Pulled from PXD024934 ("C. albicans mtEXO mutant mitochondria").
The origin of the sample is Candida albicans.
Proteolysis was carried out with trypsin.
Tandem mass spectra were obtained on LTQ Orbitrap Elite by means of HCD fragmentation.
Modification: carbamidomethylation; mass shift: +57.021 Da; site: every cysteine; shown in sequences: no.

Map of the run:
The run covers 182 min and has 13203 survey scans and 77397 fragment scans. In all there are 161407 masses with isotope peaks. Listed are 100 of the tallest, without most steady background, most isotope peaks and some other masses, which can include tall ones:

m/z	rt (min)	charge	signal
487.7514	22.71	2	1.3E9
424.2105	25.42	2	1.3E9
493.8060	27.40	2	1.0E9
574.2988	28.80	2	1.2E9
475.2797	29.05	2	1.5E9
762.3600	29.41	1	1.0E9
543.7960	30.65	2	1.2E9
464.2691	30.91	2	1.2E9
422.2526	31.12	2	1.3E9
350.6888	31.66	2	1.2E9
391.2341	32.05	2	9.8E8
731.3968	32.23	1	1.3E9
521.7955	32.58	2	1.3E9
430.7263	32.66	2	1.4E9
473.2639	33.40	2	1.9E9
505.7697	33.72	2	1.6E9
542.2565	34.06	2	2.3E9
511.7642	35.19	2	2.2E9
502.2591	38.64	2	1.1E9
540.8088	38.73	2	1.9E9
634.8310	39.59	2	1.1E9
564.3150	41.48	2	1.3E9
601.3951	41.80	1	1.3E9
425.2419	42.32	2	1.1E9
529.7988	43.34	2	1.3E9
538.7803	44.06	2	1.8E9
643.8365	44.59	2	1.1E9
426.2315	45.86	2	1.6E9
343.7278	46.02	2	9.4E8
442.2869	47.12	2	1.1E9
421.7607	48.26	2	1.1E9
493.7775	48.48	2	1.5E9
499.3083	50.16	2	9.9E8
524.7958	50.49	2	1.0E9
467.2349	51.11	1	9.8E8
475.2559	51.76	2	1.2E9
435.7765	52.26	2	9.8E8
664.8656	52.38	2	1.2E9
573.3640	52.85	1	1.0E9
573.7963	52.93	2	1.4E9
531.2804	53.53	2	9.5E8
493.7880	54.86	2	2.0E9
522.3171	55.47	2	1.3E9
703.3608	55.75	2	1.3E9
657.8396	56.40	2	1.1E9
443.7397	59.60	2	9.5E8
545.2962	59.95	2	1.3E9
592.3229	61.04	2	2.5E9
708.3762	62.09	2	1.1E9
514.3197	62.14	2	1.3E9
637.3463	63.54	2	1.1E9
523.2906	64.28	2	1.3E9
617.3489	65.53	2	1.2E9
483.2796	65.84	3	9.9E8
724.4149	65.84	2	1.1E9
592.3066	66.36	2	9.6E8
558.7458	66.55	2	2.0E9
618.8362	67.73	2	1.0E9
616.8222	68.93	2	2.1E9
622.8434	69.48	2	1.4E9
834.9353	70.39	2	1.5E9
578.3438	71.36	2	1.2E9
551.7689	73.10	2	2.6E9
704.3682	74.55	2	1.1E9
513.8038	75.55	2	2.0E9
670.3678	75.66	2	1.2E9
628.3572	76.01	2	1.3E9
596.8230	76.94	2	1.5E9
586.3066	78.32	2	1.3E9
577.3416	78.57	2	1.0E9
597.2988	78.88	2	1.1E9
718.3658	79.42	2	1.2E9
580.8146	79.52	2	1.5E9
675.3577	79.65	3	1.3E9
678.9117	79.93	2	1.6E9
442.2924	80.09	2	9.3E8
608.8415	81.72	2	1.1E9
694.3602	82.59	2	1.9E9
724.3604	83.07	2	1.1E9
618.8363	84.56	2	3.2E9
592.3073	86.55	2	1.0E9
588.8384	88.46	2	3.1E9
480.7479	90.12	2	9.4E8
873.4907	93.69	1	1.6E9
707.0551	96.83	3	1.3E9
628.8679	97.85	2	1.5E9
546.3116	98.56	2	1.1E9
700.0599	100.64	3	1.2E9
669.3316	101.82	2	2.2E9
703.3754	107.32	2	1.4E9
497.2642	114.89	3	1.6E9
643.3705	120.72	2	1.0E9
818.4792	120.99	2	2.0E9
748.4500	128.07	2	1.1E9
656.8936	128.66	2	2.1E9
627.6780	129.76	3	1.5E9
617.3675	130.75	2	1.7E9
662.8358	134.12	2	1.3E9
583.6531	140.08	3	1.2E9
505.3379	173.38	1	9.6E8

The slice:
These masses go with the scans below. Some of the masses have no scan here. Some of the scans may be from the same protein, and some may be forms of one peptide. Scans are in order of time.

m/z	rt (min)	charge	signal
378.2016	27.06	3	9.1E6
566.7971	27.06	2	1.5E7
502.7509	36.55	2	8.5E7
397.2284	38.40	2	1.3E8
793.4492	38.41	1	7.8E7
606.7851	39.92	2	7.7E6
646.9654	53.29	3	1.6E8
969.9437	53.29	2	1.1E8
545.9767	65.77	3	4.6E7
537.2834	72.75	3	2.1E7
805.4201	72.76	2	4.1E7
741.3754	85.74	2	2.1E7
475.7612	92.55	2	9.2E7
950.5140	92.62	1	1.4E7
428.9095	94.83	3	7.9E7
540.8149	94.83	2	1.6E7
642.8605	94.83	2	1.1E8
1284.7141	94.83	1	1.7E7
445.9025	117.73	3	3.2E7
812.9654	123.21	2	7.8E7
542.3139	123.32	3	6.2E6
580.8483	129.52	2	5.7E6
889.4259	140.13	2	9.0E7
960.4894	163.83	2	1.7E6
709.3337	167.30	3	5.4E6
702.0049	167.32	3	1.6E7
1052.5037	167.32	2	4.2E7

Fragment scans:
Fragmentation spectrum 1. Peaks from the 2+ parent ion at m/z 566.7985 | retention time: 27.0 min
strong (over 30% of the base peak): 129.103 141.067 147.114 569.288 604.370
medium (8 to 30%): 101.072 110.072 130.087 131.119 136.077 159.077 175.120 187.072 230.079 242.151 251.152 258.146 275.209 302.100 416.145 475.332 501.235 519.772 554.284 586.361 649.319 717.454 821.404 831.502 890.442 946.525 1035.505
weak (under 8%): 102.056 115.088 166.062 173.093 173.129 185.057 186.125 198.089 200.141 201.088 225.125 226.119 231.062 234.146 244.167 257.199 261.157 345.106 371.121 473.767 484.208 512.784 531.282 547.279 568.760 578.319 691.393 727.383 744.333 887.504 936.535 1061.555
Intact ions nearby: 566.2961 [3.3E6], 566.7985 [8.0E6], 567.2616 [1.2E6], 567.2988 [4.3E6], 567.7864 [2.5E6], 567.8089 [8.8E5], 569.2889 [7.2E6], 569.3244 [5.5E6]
What it could be:
* ADDNIESIKK, 0.99
Source protein: Uridylate kinase (URA6, Q59KZ3)
Ions assigned:
  102.056 E immonium
  129.103 y1-H2O
  130.087 y1-NH3
  147.114 y1
  159.077 a2
  187.072 b2
  257.199 y2-H2O
  275.209 y2
  302.100 b3
  345.106 DDN internal
  416.145 b4
  473.767 y8(2+)
  531.282 y9(2+)
  586.361 y5-H2O
  604.370 y5
  717.454 y6
  831.502 y7
  946.525 y8
  1061.555 y9

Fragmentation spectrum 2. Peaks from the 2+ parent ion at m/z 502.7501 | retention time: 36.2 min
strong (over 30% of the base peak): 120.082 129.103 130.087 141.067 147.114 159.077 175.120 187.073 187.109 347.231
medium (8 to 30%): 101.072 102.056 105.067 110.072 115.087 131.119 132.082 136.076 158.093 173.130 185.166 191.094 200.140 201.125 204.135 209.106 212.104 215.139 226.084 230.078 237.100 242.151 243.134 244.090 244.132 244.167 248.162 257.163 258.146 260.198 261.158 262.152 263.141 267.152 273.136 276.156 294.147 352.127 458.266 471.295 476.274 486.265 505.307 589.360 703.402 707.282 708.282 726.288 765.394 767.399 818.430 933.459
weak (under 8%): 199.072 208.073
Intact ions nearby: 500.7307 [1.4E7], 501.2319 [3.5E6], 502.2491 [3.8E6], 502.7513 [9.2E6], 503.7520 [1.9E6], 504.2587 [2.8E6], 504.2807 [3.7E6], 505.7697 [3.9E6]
Against scan 1, this peptide measures about 128.10 Da lighter. Shared peaks include scan 1's b2 and y1. Moved by the same mass: scan 1's y5 to 476.274 (y4 here), y6 to 589.360 (y5 here), y7 to 703.402 (y6 here), y8 to 818.430 (y7 here), y9 to 933.459 (y8 here).
What it could be:
* ADDNIESIK, 0.99
Source protein: Uridylate kinase (URA6, Q59KZ3)
Ions assigned:
  102.056 E immonium
  129.103 y1-H2O
  130.087 y1-NH3
  147.114 y1
  159.077 a2
  187.073 b2
  260.198 y2
  347.231 y3
  458.266 y4-H2O
  476.274 y4
  589.360 y5
  703.402 y6
  818.430 y7
  933.459 y8

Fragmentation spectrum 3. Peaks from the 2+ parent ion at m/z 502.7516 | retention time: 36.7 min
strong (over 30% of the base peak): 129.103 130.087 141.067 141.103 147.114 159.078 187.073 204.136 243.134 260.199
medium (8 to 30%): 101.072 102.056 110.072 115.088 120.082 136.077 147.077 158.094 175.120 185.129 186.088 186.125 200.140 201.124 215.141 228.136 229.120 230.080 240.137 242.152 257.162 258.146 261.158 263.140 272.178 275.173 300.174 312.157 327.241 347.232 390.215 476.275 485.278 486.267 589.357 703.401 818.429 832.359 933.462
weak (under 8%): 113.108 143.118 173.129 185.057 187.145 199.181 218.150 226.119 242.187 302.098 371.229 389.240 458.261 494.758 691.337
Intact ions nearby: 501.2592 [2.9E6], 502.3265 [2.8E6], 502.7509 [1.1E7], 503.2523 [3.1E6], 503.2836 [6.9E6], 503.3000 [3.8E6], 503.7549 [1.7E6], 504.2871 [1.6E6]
The same precursor as scan 2. Recurring here: scan 2's y1, y2, y3, y4, y5, y6, y7 and y8.
What it could be:
* ADDNIESIK, 0.99
Source protein: Uridylate kinase (URA6, Q59KZ3)
Ions assigned:
  102.056 E immonium
  129.103 y1-H2O
  130.087 y1-NH3
  147.114 y1
  159.078 a2
  187.073 b2
  242.187 y2-H2O
  260.199 y2
  302.098 b3
  347.232 y3
  458.261 y4-H2O
  476.275 y4
  589.357 y5
  703.401 y6
  818.429 y7
  933.462 y8

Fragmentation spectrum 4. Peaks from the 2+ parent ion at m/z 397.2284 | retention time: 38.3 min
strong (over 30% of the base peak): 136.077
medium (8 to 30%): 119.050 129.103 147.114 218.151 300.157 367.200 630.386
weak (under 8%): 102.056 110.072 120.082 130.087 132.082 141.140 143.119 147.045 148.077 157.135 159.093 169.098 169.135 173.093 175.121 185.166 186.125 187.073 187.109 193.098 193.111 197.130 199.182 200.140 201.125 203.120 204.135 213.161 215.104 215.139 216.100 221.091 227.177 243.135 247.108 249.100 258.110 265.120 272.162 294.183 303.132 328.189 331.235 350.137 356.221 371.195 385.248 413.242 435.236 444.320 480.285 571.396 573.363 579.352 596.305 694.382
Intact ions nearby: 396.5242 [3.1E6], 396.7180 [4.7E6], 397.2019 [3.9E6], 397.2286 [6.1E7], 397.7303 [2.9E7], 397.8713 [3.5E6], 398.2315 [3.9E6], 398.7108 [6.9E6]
What it could be:
* YGELIAK, 0.99
Source protein: Uridylate kinase (URA6, Q59KZ3)
Ions assigned:
  102.056 E immonium
  129.103 y1-H2O
  130.087 y1-NH3
  136.077 Y immonium
  147.114 y1
  187.073 GE internal
  193.098 a2
  199.182 LI-CO internal
  200.140 y2-H2O
  201.125 y2-NH3
  215.139 EL-CO internal
  218.151 y2
  221.091 b2
  227.177 LI internal
  243.135 EL internal
  300.157 GEL internal
  331.235 y3
  350.137 b3
  356.221 ELI internal
  413.242 GELI internal
  444.320 y4
  573.363 y5
  630.386 y6

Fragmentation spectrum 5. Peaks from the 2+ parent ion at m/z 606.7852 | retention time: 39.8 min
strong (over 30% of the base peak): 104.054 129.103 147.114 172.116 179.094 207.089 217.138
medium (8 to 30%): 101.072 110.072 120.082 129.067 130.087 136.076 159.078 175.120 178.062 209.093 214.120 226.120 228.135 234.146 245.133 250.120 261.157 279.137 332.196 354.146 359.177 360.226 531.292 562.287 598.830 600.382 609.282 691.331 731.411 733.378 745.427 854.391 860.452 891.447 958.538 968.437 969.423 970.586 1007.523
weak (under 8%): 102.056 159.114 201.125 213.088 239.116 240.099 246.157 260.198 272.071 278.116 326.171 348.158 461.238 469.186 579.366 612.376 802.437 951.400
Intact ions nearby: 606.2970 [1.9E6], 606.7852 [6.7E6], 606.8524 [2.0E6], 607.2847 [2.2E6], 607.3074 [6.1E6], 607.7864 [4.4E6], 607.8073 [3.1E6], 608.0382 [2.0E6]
What it could be:
* KDVDEAYMNK, 0.60
* another sequence or form, 0.40
Ions assigned:
  102.056 E immonium
  104.054 M immonium
  129.103 y1-H2O
  130.087 y1-NH3
  136.076 Y immonium
  147.114 y1
  226.120 b2-H2O
  261.157 y2
  326.171 b3-NH3
  609.282 y5-NH3
  969.423 y8

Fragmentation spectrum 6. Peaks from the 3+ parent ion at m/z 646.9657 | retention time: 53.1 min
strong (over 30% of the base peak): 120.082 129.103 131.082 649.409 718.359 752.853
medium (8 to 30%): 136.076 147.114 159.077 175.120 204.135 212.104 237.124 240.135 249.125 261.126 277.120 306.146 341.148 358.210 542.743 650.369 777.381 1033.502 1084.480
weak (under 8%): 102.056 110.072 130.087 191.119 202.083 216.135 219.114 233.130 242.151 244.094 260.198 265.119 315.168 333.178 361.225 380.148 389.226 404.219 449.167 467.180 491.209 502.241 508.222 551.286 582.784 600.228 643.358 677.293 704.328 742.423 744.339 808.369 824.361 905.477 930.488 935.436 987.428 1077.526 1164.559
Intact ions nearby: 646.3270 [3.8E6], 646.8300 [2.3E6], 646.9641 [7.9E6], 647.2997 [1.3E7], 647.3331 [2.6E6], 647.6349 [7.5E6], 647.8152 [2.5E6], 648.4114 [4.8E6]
What it could be:
* SAFEPNESGDKPEFAEGK, 0.99
Source protein: Uridylate kinase (URA6, Q59KZ3)
Ions assigned:
  102.056 E immonium
  120.082 F immonium
  129.103 y1-H2O
  130.087 y1-NH3
  131.082 a2
  147.114 y1
  159.077 b2
  204.135 y2
  306.146 b3
  315.168 y3-H2O
  333.178 y3
  341.148 EPN internal
  404.219 y4
  502.241 y9-NH3(2+)
  551.286 y5
  582.784 y11(2+)
  600.228 PNESGD internal
  704.328 y13(2+)
  744.339 y14-NH3(2+)
  752.853 y14(2+)
  777.381 y7
  808.369 y15-H2O(2+)
  905.477 y8
  1077.526 y10
  1164.559 y11

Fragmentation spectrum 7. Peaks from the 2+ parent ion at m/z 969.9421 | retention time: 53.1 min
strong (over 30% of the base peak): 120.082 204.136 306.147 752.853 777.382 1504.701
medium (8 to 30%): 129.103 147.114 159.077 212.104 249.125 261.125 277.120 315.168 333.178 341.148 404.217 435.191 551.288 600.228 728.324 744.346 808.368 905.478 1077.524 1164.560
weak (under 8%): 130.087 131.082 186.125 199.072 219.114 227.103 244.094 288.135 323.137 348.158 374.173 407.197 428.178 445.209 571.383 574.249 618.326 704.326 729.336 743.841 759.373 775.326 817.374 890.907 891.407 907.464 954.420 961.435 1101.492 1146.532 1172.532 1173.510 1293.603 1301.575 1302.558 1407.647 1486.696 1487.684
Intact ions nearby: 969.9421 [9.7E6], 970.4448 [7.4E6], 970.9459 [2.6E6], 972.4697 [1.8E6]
The same neutral mass as scan 6, in a different charge state and at about the same time. Recurring here: scan 6's y4, y5, y7, y8, y10, y11, y13(2+) and y14(2+).
What it could be:
* SAFEPNESGDKPEFAEGK, 0.99
Source protein: Uridylate kinase (URA6, Q59KZ3)
Ions assigned:
  120.082 F immonium
  129.103 y1-H2O
  130.087 y1-NH3
  131.082 a2
  147.114 y1
  159.077 b2
  186.125 y2-H2O
  204.136 y2
  212.104 PN internal
  219.114 AF internal
  227.103 EP internal
  244.094 NE internal
  249.125 FE-CO internal
  277.120 FE internal
  288.135 b3-H2O
  306.147 b3
  315.168 y3-H2O
  323.137 EPN-H2O internal
  333.178 y3
  341.148 EPN internal
  348.158 AFE internal
  374.173 FEP internal
  404.217 y4
  407.197 a4
  428.178 PNES internal
  435.191 b4
  445.209 AFEP internal
  551.288 y5
  600.228 PNESGD internal
  704.326 y13(2+)
  743.841 y14-H2O(2+)
  744.346 y14-NH3(2+)
  752.853 y14(2+)
  759.373 y7-H2O
  775.326 b7
  777.382 y7
  808.368 y15-H2O(2+)
  817.374 y15(2+)
  890.907 y16(2+)
  891.407 y16(2+) isotope
  905.478 y8
  961.435 p-NH3(2+)
  1077.524 y10
  1164.560 y11
  1293.603 y12
  1407.647 y13
  1486.696 y14-H2O
  1487.684 y14-NH3
  1504.701 y14

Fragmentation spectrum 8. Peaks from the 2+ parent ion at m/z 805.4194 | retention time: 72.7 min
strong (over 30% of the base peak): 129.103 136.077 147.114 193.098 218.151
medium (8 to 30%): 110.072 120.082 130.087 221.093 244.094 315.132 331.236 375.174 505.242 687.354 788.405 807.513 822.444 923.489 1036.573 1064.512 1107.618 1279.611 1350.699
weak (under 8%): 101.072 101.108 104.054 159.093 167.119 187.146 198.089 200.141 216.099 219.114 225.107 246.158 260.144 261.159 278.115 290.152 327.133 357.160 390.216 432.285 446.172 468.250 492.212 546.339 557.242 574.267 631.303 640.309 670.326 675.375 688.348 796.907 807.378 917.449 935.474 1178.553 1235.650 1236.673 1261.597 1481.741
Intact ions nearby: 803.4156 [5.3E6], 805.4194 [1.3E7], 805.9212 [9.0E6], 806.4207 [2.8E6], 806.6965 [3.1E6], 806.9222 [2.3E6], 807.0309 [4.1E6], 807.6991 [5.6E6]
What it could be:
* KMDQALTFENTIAK, 0.99
Source protein: Uridylate kinase (URA6, Q59KZ3)
Ions assigned:
  101.072 Q immonium
  101.108 a1
  104.054 M immonium
  120.082 F immonium
  129.103 y1-H2O
  130.087 y1-NH3
  147.114 y1
  198.089 NT-H2O internal
  200.141 y2-H2O
  216.099 NT internal
  218.151 y2
  244.094 DQ internal
  260.144 b2
  315.132 DQA internal
  331.236 y3
  357.160 b3-H2O
  375.174 b3
  432.285 y4
  446.172 MDQA internal
  492.212 TFEN internal
  546.339 y5
  557.242 b5-NH3
  574.267 b5
  631.303 b11-H2O(2+)
  640.309 b11(2+)
  670.326 b6-NH3
  675.375 y6
  687.354 b6
  688.348 b12-NH3(2+)
  788.405 b7
  796.907 p-NH3(2+)
  822.444 y7
  917.449 b8-H2O
  923.489 y8
  935.474 b8
  1036.573 y9
  1064.512 b9
  1107.618 y10
  1178.553 b10
  1235.650 y11
  1261.597 b11-H2O
  1279.611 b11
  1350.699 y12
  1481.741 y13

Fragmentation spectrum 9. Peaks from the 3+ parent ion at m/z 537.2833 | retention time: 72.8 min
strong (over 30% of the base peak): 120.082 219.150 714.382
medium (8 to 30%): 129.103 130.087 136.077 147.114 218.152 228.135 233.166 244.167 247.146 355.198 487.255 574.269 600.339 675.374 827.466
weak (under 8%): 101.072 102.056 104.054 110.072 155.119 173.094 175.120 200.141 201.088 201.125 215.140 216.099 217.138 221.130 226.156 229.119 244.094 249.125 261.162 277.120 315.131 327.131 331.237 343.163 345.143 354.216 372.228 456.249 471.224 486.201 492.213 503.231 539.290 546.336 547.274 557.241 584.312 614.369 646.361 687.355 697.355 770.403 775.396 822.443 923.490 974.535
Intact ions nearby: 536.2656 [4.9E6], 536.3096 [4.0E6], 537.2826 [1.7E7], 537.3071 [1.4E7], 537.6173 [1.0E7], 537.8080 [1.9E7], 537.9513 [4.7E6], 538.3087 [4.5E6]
The same neutral mass as scan 8, in a different charge state and at about the same time. The peaks in common include scan 8's b5, b6, y1, y2, y3, y6, y7 and y8.
What it could be:
* KMDQALTFENTIAK, 0.99
Source protein: Uridylate kinase (URA6, Q59KZ3)
Ions assigned:
  101.072 Q immonium
  102.056 E immonium
  104.054 M immonium
  120.082 F immonium
  129.103 y1-H2O
  130.087 y1-NH3
  147.114 y1
  200.141 y2-H2O
  201.125 y2-NH3
  218.152 y2
  315.131 DQA internal
  327.131 ENT-H2O internal
  331.237 y3
  345.143 ENT internal
  486.201 b4-NH3
  492.213 TFEN internal
  503.231 b4
  557.241 b5-NH3
  574.269 b5
  675.374 y6
  687.355 b6
  822.443 y7
  923.490 y8
Further peaks fit a co-eluting peptide: VFINLDQPK [z=2] - y2 244.167, b2 247.146, y3 372.228, y4 487.255, y5 600.339, y6 714.382, y7 827.466, y8 974.535

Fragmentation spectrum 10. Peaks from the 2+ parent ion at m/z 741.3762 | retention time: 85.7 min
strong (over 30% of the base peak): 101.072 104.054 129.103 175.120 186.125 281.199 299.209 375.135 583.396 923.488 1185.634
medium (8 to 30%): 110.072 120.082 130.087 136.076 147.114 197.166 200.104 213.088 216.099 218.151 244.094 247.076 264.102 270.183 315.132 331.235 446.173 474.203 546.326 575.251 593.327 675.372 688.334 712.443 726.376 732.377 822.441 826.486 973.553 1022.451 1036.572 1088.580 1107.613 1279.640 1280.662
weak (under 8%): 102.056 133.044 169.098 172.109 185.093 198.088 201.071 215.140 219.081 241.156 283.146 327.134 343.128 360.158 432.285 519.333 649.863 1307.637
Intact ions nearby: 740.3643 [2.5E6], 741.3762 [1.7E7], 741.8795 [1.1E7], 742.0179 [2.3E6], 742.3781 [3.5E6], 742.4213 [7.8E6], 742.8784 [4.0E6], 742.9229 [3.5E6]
Compared with scan 8, this peptide measures about 128.09 Da lighter. Shared peaks include that scan's y3, y4, y5, y6, y7, y8, y9 and y10. Moved by the same mass: scan 8's b5 to 446.173 (b4 here).
What it could be:
* MDQALTFENTIAK, 0.99
Source protein: Uridylate kinase (URA6, Q59KZ3)
Ions assigned:
  101.072 Q immonium
  102.056 E immonium
  104.054 M immonium
  120.082 F immonium
  129.103 y1-H2O
  130.087 y1-NH3
  147.114 y1
  218.151 y2
  219.081 a2
  247.076 b2
  315.132 DQA internal
  331.235 y3
  375.135 b3
  432.285 y4
  446.173 b4
  546.326 y5
  675.372 y6
  822.441 y7
  923.488 y8
  1036.572 y9
  1107.613 y10

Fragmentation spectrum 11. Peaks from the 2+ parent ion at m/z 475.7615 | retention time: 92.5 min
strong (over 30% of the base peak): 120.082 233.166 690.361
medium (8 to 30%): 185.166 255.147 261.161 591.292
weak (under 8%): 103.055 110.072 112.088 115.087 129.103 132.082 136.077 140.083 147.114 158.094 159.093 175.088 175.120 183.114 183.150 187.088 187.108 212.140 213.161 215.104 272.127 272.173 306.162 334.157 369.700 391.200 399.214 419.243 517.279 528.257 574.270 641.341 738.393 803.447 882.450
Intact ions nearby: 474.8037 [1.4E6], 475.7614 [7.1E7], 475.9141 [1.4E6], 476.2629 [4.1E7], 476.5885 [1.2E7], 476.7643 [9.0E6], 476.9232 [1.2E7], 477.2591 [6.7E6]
What it could be:
* FLVDGFPR, 0.99
Source protein: Uridylate kinase (URA6, Q59KZ3)
Ions assigned:
  112.088 R-NH3 immonium
  120.082 F immonium
  158.094 y1-NH3
  175.120 y1
  185.166 LV-CO internal
  187.108 VD-CO internal
  213.161 LV internal
  215.104 VD internal
  233.166 a2
  255.147 y2-NH3
  261.161 b2
  272.127 VDG internal
  272.173 y2
  419.243 y3
  574.270 y5-NH3
  591.292 y5
  690.361 y6
  803.447 y7

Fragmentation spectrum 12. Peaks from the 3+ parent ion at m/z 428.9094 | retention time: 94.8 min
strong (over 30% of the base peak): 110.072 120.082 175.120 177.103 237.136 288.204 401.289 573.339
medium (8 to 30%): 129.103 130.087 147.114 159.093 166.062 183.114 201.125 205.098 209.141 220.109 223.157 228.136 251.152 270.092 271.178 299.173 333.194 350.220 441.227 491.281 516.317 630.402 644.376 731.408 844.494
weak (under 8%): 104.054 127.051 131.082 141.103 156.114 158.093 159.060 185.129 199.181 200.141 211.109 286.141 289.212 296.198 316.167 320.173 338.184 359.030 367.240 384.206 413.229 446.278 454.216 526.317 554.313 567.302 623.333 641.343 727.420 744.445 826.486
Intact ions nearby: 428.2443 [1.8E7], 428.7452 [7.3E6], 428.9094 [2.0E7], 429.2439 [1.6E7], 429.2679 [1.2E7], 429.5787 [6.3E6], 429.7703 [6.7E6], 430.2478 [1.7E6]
What it could be:
* GFVHLSAGDLLR, 0.99
Source protein: Uridylate kinase (URA6, Q59KZ3)
Ions assigned:
  110.072 H immonium
  120.082 F immonium
  158.093 y1-NH3
  175.120 y1
  177.103 a2
  183.114 LS-H2O internal
  201.125 LS internal
  205.098 b2
  209.141 VH-CO internal
  223.157 HL-CO internal
  237.136 VH internal
  251.152 HL internal
  271.178 y2-NH3
  286.141 GDL internal
  288.204 y2
  320.173 HLS-H2O internal
  338.184 HLS internal
  350.220 VHL internal
  384.206 FVH internal
  401.289 y3
  413.229 a4
  441.227 b4
  491.281 y9(2+)
  516.317 y4
  526.317 a5
  554.313 b5
  573.339 y5
  623.333 b6-H2O
  641.343 b6
  644.376 y6
  731.408 y7
  826.486 y8-H2O
  844.494 y8

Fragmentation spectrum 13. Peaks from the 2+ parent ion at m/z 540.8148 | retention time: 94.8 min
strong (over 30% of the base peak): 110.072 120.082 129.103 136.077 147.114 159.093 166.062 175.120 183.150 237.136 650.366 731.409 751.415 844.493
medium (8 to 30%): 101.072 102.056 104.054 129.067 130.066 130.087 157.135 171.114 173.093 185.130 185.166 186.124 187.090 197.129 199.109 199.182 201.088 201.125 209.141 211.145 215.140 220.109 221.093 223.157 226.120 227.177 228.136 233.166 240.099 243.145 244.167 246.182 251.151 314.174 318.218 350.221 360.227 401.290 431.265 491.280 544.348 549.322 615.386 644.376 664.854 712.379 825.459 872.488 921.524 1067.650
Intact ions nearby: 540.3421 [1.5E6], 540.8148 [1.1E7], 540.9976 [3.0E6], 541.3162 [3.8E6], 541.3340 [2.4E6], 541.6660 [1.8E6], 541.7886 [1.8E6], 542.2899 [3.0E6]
Against scan 12, this peptide measures about 204.09 Da lighter. The two peak together, so the shorter may have broken off the longer in the ion source. Shared peaks include scan 12's y1, y3, y6, y7, y8 and y9(2+). Moved by the same mass: that scan's b4 to 237.136 (b2 here), b5 to 350.221 (b3 here).
What it could be:
* VHLSAGDLLR, 0.99
Source protein: Uridylate kinase (URA6, Q59KZ3)
Ions assigned:
  110.072 H immonium
  175.120 y1
  209.141 a2
  237.136 b2
  350.221 b3
  401.290 y3
  491.280 y9(2+)
  644.376 y6
  731.409 y7
  844.493 y8

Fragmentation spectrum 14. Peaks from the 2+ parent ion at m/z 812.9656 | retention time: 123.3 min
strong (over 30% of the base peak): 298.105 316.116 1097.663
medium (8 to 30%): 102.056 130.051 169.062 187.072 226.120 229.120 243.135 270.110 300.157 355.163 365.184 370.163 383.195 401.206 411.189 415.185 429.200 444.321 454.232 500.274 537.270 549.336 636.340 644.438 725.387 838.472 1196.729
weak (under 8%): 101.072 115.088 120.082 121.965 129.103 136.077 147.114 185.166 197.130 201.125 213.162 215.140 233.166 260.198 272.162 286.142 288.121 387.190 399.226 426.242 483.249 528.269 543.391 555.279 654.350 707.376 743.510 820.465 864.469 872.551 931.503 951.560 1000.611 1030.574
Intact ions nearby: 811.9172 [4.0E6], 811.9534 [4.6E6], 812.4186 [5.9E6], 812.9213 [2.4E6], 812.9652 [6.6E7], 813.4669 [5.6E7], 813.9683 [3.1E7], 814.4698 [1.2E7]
What it could be:
* EGEIVPQEVTVALLK, 0.99
Source protein: Uridylate kinase (URA6, Q59KZ3)
Ions assigned:
  101.072 Q immonium
  102.056 a1
  129.103 y1-H2O
  147.114 y1
  169.062 b2-H2O
  185.166 IV-CO internal
  187.072 b2
  197.130 VP internal
  201.125 VT internal
  213.162 IV internal
  215.140 EI-CO internal
  226.120 PQ internal
  229.120 EV internal
  243.135 EI internal
  260.198 y2
  272.162 TVA internal
  288.121 a3
  298.105 b3-H2O
  300.157 GEI internal
  316.116 b3
  355.163 PQE internal
  399.226 GEIV internal
  401.206 a4
  411.189 b4-H2O
  429.200 b4
  444.321 y4
  454.232 VPQE internal
  500.274 a5
  528.269 b5
  543.391 y5
  549.336 y10(2+)
  555.279 PQEVT internal
  644.438 y6
  654.350 PQEVTV internal
  743.510 y7
  872.551 y8
  1000.611 y9
  1097.663 y10
  1196.729 y11

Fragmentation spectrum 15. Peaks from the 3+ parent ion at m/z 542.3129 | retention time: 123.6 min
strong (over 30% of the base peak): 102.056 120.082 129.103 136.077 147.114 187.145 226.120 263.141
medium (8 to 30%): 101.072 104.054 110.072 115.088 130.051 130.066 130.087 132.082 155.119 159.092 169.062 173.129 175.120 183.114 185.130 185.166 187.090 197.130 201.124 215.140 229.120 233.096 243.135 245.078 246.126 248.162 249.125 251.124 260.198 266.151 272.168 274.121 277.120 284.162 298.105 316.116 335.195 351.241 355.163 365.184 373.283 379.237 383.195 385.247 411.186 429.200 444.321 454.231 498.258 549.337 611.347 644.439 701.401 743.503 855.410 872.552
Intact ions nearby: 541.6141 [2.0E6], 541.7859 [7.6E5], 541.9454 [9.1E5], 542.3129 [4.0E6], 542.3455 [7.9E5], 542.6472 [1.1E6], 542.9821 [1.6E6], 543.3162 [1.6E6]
Same neutral mass as scan 14, in a different charge state and at about the same time. Recurring here: that scan's b4, y1, y2, y4, y6, y7, y8 and y10(2+).
What it could be:
* EGEIVPQEVTVALLK, 0.99
Source protein: Uridylate kinase (URA6, Q59KZ3)
Ions assigned:
  101.072 Q immonium
  102.056 a1
  129.103 y1-H2O
  130.087 y1-NH3
  147.114 y1
  169.062 b2-H2O
  187.145 y3(2+)
  260.198 y2
  298.105 b3-H2O
  316.116 b3
  355.163 PQE internal
  373.283 y3
  385.247 TVAL internal
  411.186 b4-H2O
  429.200 b4
  444.321 y4
  454.231 VPQE internal
  549.337 y10(2+)
  644.439 y6
  743.503 y7
  872.552 y8

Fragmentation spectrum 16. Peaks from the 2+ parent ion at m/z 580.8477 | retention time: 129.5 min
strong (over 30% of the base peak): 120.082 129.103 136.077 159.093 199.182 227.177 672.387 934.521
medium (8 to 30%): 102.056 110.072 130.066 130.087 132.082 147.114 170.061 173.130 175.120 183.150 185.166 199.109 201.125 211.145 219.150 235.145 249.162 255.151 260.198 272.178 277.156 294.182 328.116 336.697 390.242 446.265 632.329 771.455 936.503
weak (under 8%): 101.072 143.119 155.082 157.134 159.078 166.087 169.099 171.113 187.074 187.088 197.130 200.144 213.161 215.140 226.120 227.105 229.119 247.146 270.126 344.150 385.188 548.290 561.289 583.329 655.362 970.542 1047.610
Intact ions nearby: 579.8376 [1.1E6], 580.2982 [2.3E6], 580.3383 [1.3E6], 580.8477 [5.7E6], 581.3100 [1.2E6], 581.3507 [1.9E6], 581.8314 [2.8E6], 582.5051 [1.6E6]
What it could be:
* LLYVPTWLR, 0.99
Source protein: Mannosyltransferase (ALG9, A0A1D8PE04)
Ions assigned:
  136.077 Y immonium
  159.093 W immonium
  171.113 PT-CO internal
  175.120 y1
  197.130 VP internal
  199.109 PT internal
  199.182 a2
  227.177 b2
  249.162 LY-CO internal
  277.156 LY internal
  336.697 y5(2+)
  385.188 PTW internal
  390.242 b3
  655.362 y5-NH3
  672.387 y5
  771.455 y6
  934.521 y7
  1047.610 y8

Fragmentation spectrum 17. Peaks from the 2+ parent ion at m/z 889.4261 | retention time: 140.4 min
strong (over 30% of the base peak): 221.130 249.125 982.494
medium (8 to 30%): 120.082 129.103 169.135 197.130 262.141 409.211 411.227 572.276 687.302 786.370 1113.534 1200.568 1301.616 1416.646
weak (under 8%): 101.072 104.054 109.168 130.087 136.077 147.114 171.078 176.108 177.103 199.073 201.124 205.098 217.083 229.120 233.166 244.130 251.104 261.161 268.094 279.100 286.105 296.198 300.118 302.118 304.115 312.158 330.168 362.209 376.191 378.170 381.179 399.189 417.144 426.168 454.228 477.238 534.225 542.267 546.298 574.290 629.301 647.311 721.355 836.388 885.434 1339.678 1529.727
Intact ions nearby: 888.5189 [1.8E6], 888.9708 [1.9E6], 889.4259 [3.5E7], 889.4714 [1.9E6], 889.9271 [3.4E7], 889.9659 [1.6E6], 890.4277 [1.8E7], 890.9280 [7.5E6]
What it could be:
* TFIDTSMPVVDYFDK, 0.99
Source protein: Uridylate kinase (URA6, Q59KZ3)
Ions assigned:
  104.054 M immonium
  120.082 F immonium
  129.103 y1-H2O
  130.087 y1-NH3
  136.077 Y immonium
  147.114 y1
  169.135 PV-CO internal
  197.130 PV internal
  199.073 DT-H2O internal
  201.124 ID-CO internal
  217.083 DT internal
  221.130 a2
  229.120 ID internal
  233.166 FI-CO internal
  244.130 y2-H2O
  249.125 b2
  251.104 DY-CO internal
  261.161 FI internal
  262.141 y2
  279.100 DY internal
  286.105 DTS-H2O internal
  296.198 PVV internal
  304.115 DTS internal
  312.158 IDT-H2O internal
  330.168 IDT internal
  362.209 b3
  376.191 FID internal
  378.170 VDY internal
  409.211 y3
  411.227 PVVD internal
  426.168 DYF internal
  477.238 b4
  572.276 y4
  574.290 PVVDY internal
  647.311 b6-H2O
  687.302 y5
  721.355 PVVDYF internal
  786.370 y6
  885.434 y7
  982.494 y8
  1113.534 y9
  1200.568 y10
  1301.616 y11
  1416.646 y12
  1529.727 y13

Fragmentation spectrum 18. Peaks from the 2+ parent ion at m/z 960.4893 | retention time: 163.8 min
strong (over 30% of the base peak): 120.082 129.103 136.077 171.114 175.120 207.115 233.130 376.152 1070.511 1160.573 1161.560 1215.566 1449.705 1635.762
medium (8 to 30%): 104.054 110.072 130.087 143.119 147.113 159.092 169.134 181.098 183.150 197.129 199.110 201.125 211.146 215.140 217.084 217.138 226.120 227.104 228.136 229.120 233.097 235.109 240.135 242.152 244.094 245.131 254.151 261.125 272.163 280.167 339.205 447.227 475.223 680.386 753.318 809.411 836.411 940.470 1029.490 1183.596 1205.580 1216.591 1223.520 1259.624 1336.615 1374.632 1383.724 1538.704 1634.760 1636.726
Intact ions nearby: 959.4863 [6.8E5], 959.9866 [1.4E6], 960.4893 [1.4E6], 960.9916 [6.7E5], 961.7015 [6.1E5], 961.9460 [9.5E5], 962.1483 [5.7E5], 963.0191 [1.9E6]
What it could be:
* GIIPYDVGYMEFCLLK picked at isotope +2, 0.99
Source protein: Mannosyltransferase (ALG9, A0A1D8PE04)
Ions assigned:
  104.054 M immonium
  120.082 F immonium
  129.103 y1-H2O
  130.087 y1-NH3
  136.077 Y immonium
  143.119 a2
  147.113 y1
  171.114 b2
  376.152 PYD internal
  475.223 PYDV internal
  680.386 y5
  809.411 y6
  940.470 y7
  1160.573 y9
  1259.624 y10
  1374.632 y11
  1634.760 y13
  1635.762 y13 isotope

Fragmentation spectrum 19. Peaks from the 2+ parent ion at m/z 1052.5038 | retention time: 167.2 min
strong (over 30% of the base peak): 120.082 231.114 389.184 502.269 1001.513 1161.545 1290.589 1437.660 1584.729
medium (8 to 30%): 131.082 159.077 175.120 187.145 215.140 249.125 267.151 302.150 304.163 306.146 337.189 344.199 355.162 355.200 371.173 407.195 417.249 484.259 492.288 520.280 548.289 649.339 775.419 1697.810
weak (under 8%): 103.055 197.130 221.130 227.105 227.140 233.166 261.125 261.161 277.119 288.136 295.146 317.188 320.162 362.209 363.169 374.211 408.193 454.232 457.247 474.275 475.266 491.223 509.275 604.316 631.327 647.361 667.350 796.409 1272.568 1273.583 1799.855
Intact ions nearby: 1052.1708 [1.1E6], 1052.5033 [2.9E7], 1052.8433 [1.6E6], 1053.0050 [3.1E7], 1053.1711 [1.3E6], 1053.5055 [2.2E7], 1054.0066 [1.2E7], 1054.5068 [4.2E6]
What it could be:
* SAFTLFFECPEQVMLER, 0.99
Source protein: Uridylate kinase (URA6, Q59KZ3)
Ions assigned:
  120.082 F immonium
  131.082 a2
  159.077 b2
  175.120 y1
  187.145 TL-CO internal
  197.130 TL-H2O internal
  215.140 TL internal
  221.130 FT-CO internal
  227.105 PE internal
  231.114 FT-H2O internal
  233.166 LF-CO internal
  249.125 FT internal
  261.161 LF internal
  267.151 FF-CO internal
  277.119 FE internal
  288.136 b3-H2O
  295.146 FF internal
  302.150 AFT-H2O internal
  304.163 y2
  306.146 b3
  320.162 AFT internal
  344.199 FTL-H2O internal
  355.162 PEQ internal
  362.209 FTL internal
  389.184 b4-H2O
  407.195 b4
  417.249 y3
  454.232 PEQV internal
  492.288 a5
  502.269 b5-H2O
  520.280 b5
  548.289 y4
  647.361 y5
  649.339 b6-H2O
  667.350 b6
  775.419 y6
  796.409 b7-H2O
  1001.513 y8
  1161.545 y9
  1272.568 y10-H2O
  1273.583 y10-H2O isotope
  1290.589 y10
  1437.660 y11
  1584.729 y12
  1697.810 y13

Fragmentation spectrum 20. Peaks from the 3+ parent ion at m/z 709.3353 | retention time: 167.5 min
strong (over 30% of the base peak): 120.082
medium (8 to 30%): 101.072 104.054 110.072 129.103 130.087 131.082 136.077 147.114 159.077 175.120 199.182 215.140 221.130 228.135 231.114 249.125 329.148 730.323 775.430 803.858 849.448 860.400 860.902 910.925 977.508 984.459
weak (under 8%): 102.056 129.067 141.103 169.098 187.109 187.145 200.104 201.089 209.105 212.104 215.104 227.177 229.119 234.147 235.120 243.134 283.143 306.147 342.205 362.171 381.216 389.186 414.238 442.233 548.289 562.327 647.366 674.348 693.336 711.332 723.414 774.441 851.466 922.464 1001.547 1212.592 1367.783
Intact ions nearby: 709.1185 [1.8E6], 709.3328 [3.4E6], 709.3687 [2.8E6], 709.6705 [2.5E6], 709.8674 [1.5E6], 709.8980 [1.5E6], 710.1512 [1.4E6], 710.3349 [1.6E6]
Compared with scan 19, this peptide measures about 21.99 Da heavier. The peaks in common include that scan's b2, b3, y1 and y4.
What it could be:
* SAFTLFFECPEQVMLER and a sodium ion in place of a proton (+21.982 Da), position not fixed by the fragments, 0.90
Source protein: Uridylate kinase (URA6, Q59KZ3)
Ions assigned:
  101.072 Q immonium
  102.056 E immonium
  104.054 M immonium
  120.082 F immonium
  131.082 a2
  159.077 b2
  175.120 y1
  187.145 TL-CO internal
  215.140 TL internal
  221.130 FT-CO internal
  228.135 QV internal
  231.114 FT-H2O internal
  243.134 LE internal
  249.125 FT internal
  306.147 b3
  389.186 b4-H2O
  548.289 y4
  730.323 y11(2+)
  803.858 y12(2+)
  860.400 y13(2+)
  860.902 y13(2+) isotope
  910.925 y14(2+)
  984.459 y15(2+)

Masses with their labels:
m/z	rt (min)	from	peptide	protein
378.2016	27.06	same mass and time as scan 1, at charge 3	ADDNIESIKK	URA6
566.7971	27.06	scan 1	ADDNIESIKK	URA6
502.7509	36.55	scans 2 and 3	ADDNIESIK	URA6
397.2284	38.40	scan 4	YGELIAK	URA6
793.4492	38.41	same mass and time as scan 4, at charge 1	YGELIAK	URA6
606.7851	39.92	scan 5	KDVDEAYMNK (uncertain)	-
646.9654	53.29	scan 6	SAFEPNESGDKPEFAEGK	URA6
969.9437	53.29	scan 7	SAFEPNESGDKPEFAEGK	URA6
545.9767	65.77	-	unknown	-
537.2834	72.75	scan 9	KMDQALTFENTIAK	URA6
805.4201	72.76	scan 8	KMDQALTFENTIAK	URA6
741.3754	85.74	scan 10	MDQALTFENTIAK	URA6
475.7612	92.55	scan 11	FLVDGFPR	URA6
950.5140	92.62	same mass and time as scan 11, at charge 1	FLVDGFPR	URA6
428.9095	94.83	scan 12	GFVHLSAGDLLR	URA6
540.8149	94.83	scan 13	VHLSAGDLLR	URA6
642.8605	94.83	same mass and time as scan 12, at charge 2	GFVHLSAGDLLR	URA6
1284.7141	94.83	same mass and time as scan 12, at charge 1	GFVHLSAGDLLR	URA6
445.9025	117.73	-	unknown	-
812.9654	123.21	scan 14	EGEIVPQEVTVALLK	URA6
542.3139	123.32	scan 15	EGEIVPQEVTVALLK	URA6
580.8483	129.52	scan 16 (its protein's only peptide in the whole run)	LLYVPTWLR	ALG9 (rests on one peptide)
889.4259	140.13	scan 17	TFIDTSMPVVDYFDK	URA6
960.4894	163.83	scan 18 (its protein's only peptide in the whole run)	GIIPYDVGYMEFCLLK picked at isotope +2	ALG9 (rests on one peptide)
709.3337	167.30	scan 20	SAFTLFFECPEQVMLER plus a sodium ion in place of a proton (+21.982 Da), site not determined	URA6
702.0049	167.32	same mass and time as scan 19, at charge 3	SAFTLFFECPEQVMLER	URA6
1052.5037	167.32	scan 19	SAFTLFFECPEQVMLER	URA6

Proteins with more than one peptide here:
- Scans 1, 2, 3, 4, 6, 7, 8, 9, 10, 11, 12, 13, 14, 15, 17, 19 and 20: 12 peptides of Uridylate kinase (URA6, Q59KZ3). These scans cover residues 72-89, 115-126, 136-142, 146-160, 174-212, 223-232 and 236-250 of its 279 residues.
- Scans 16 and 18: 2 peptides of Mannosyltransferase (ALG9, A0A1D8PE04). These scans cover residues 528-552 of its 560 residues.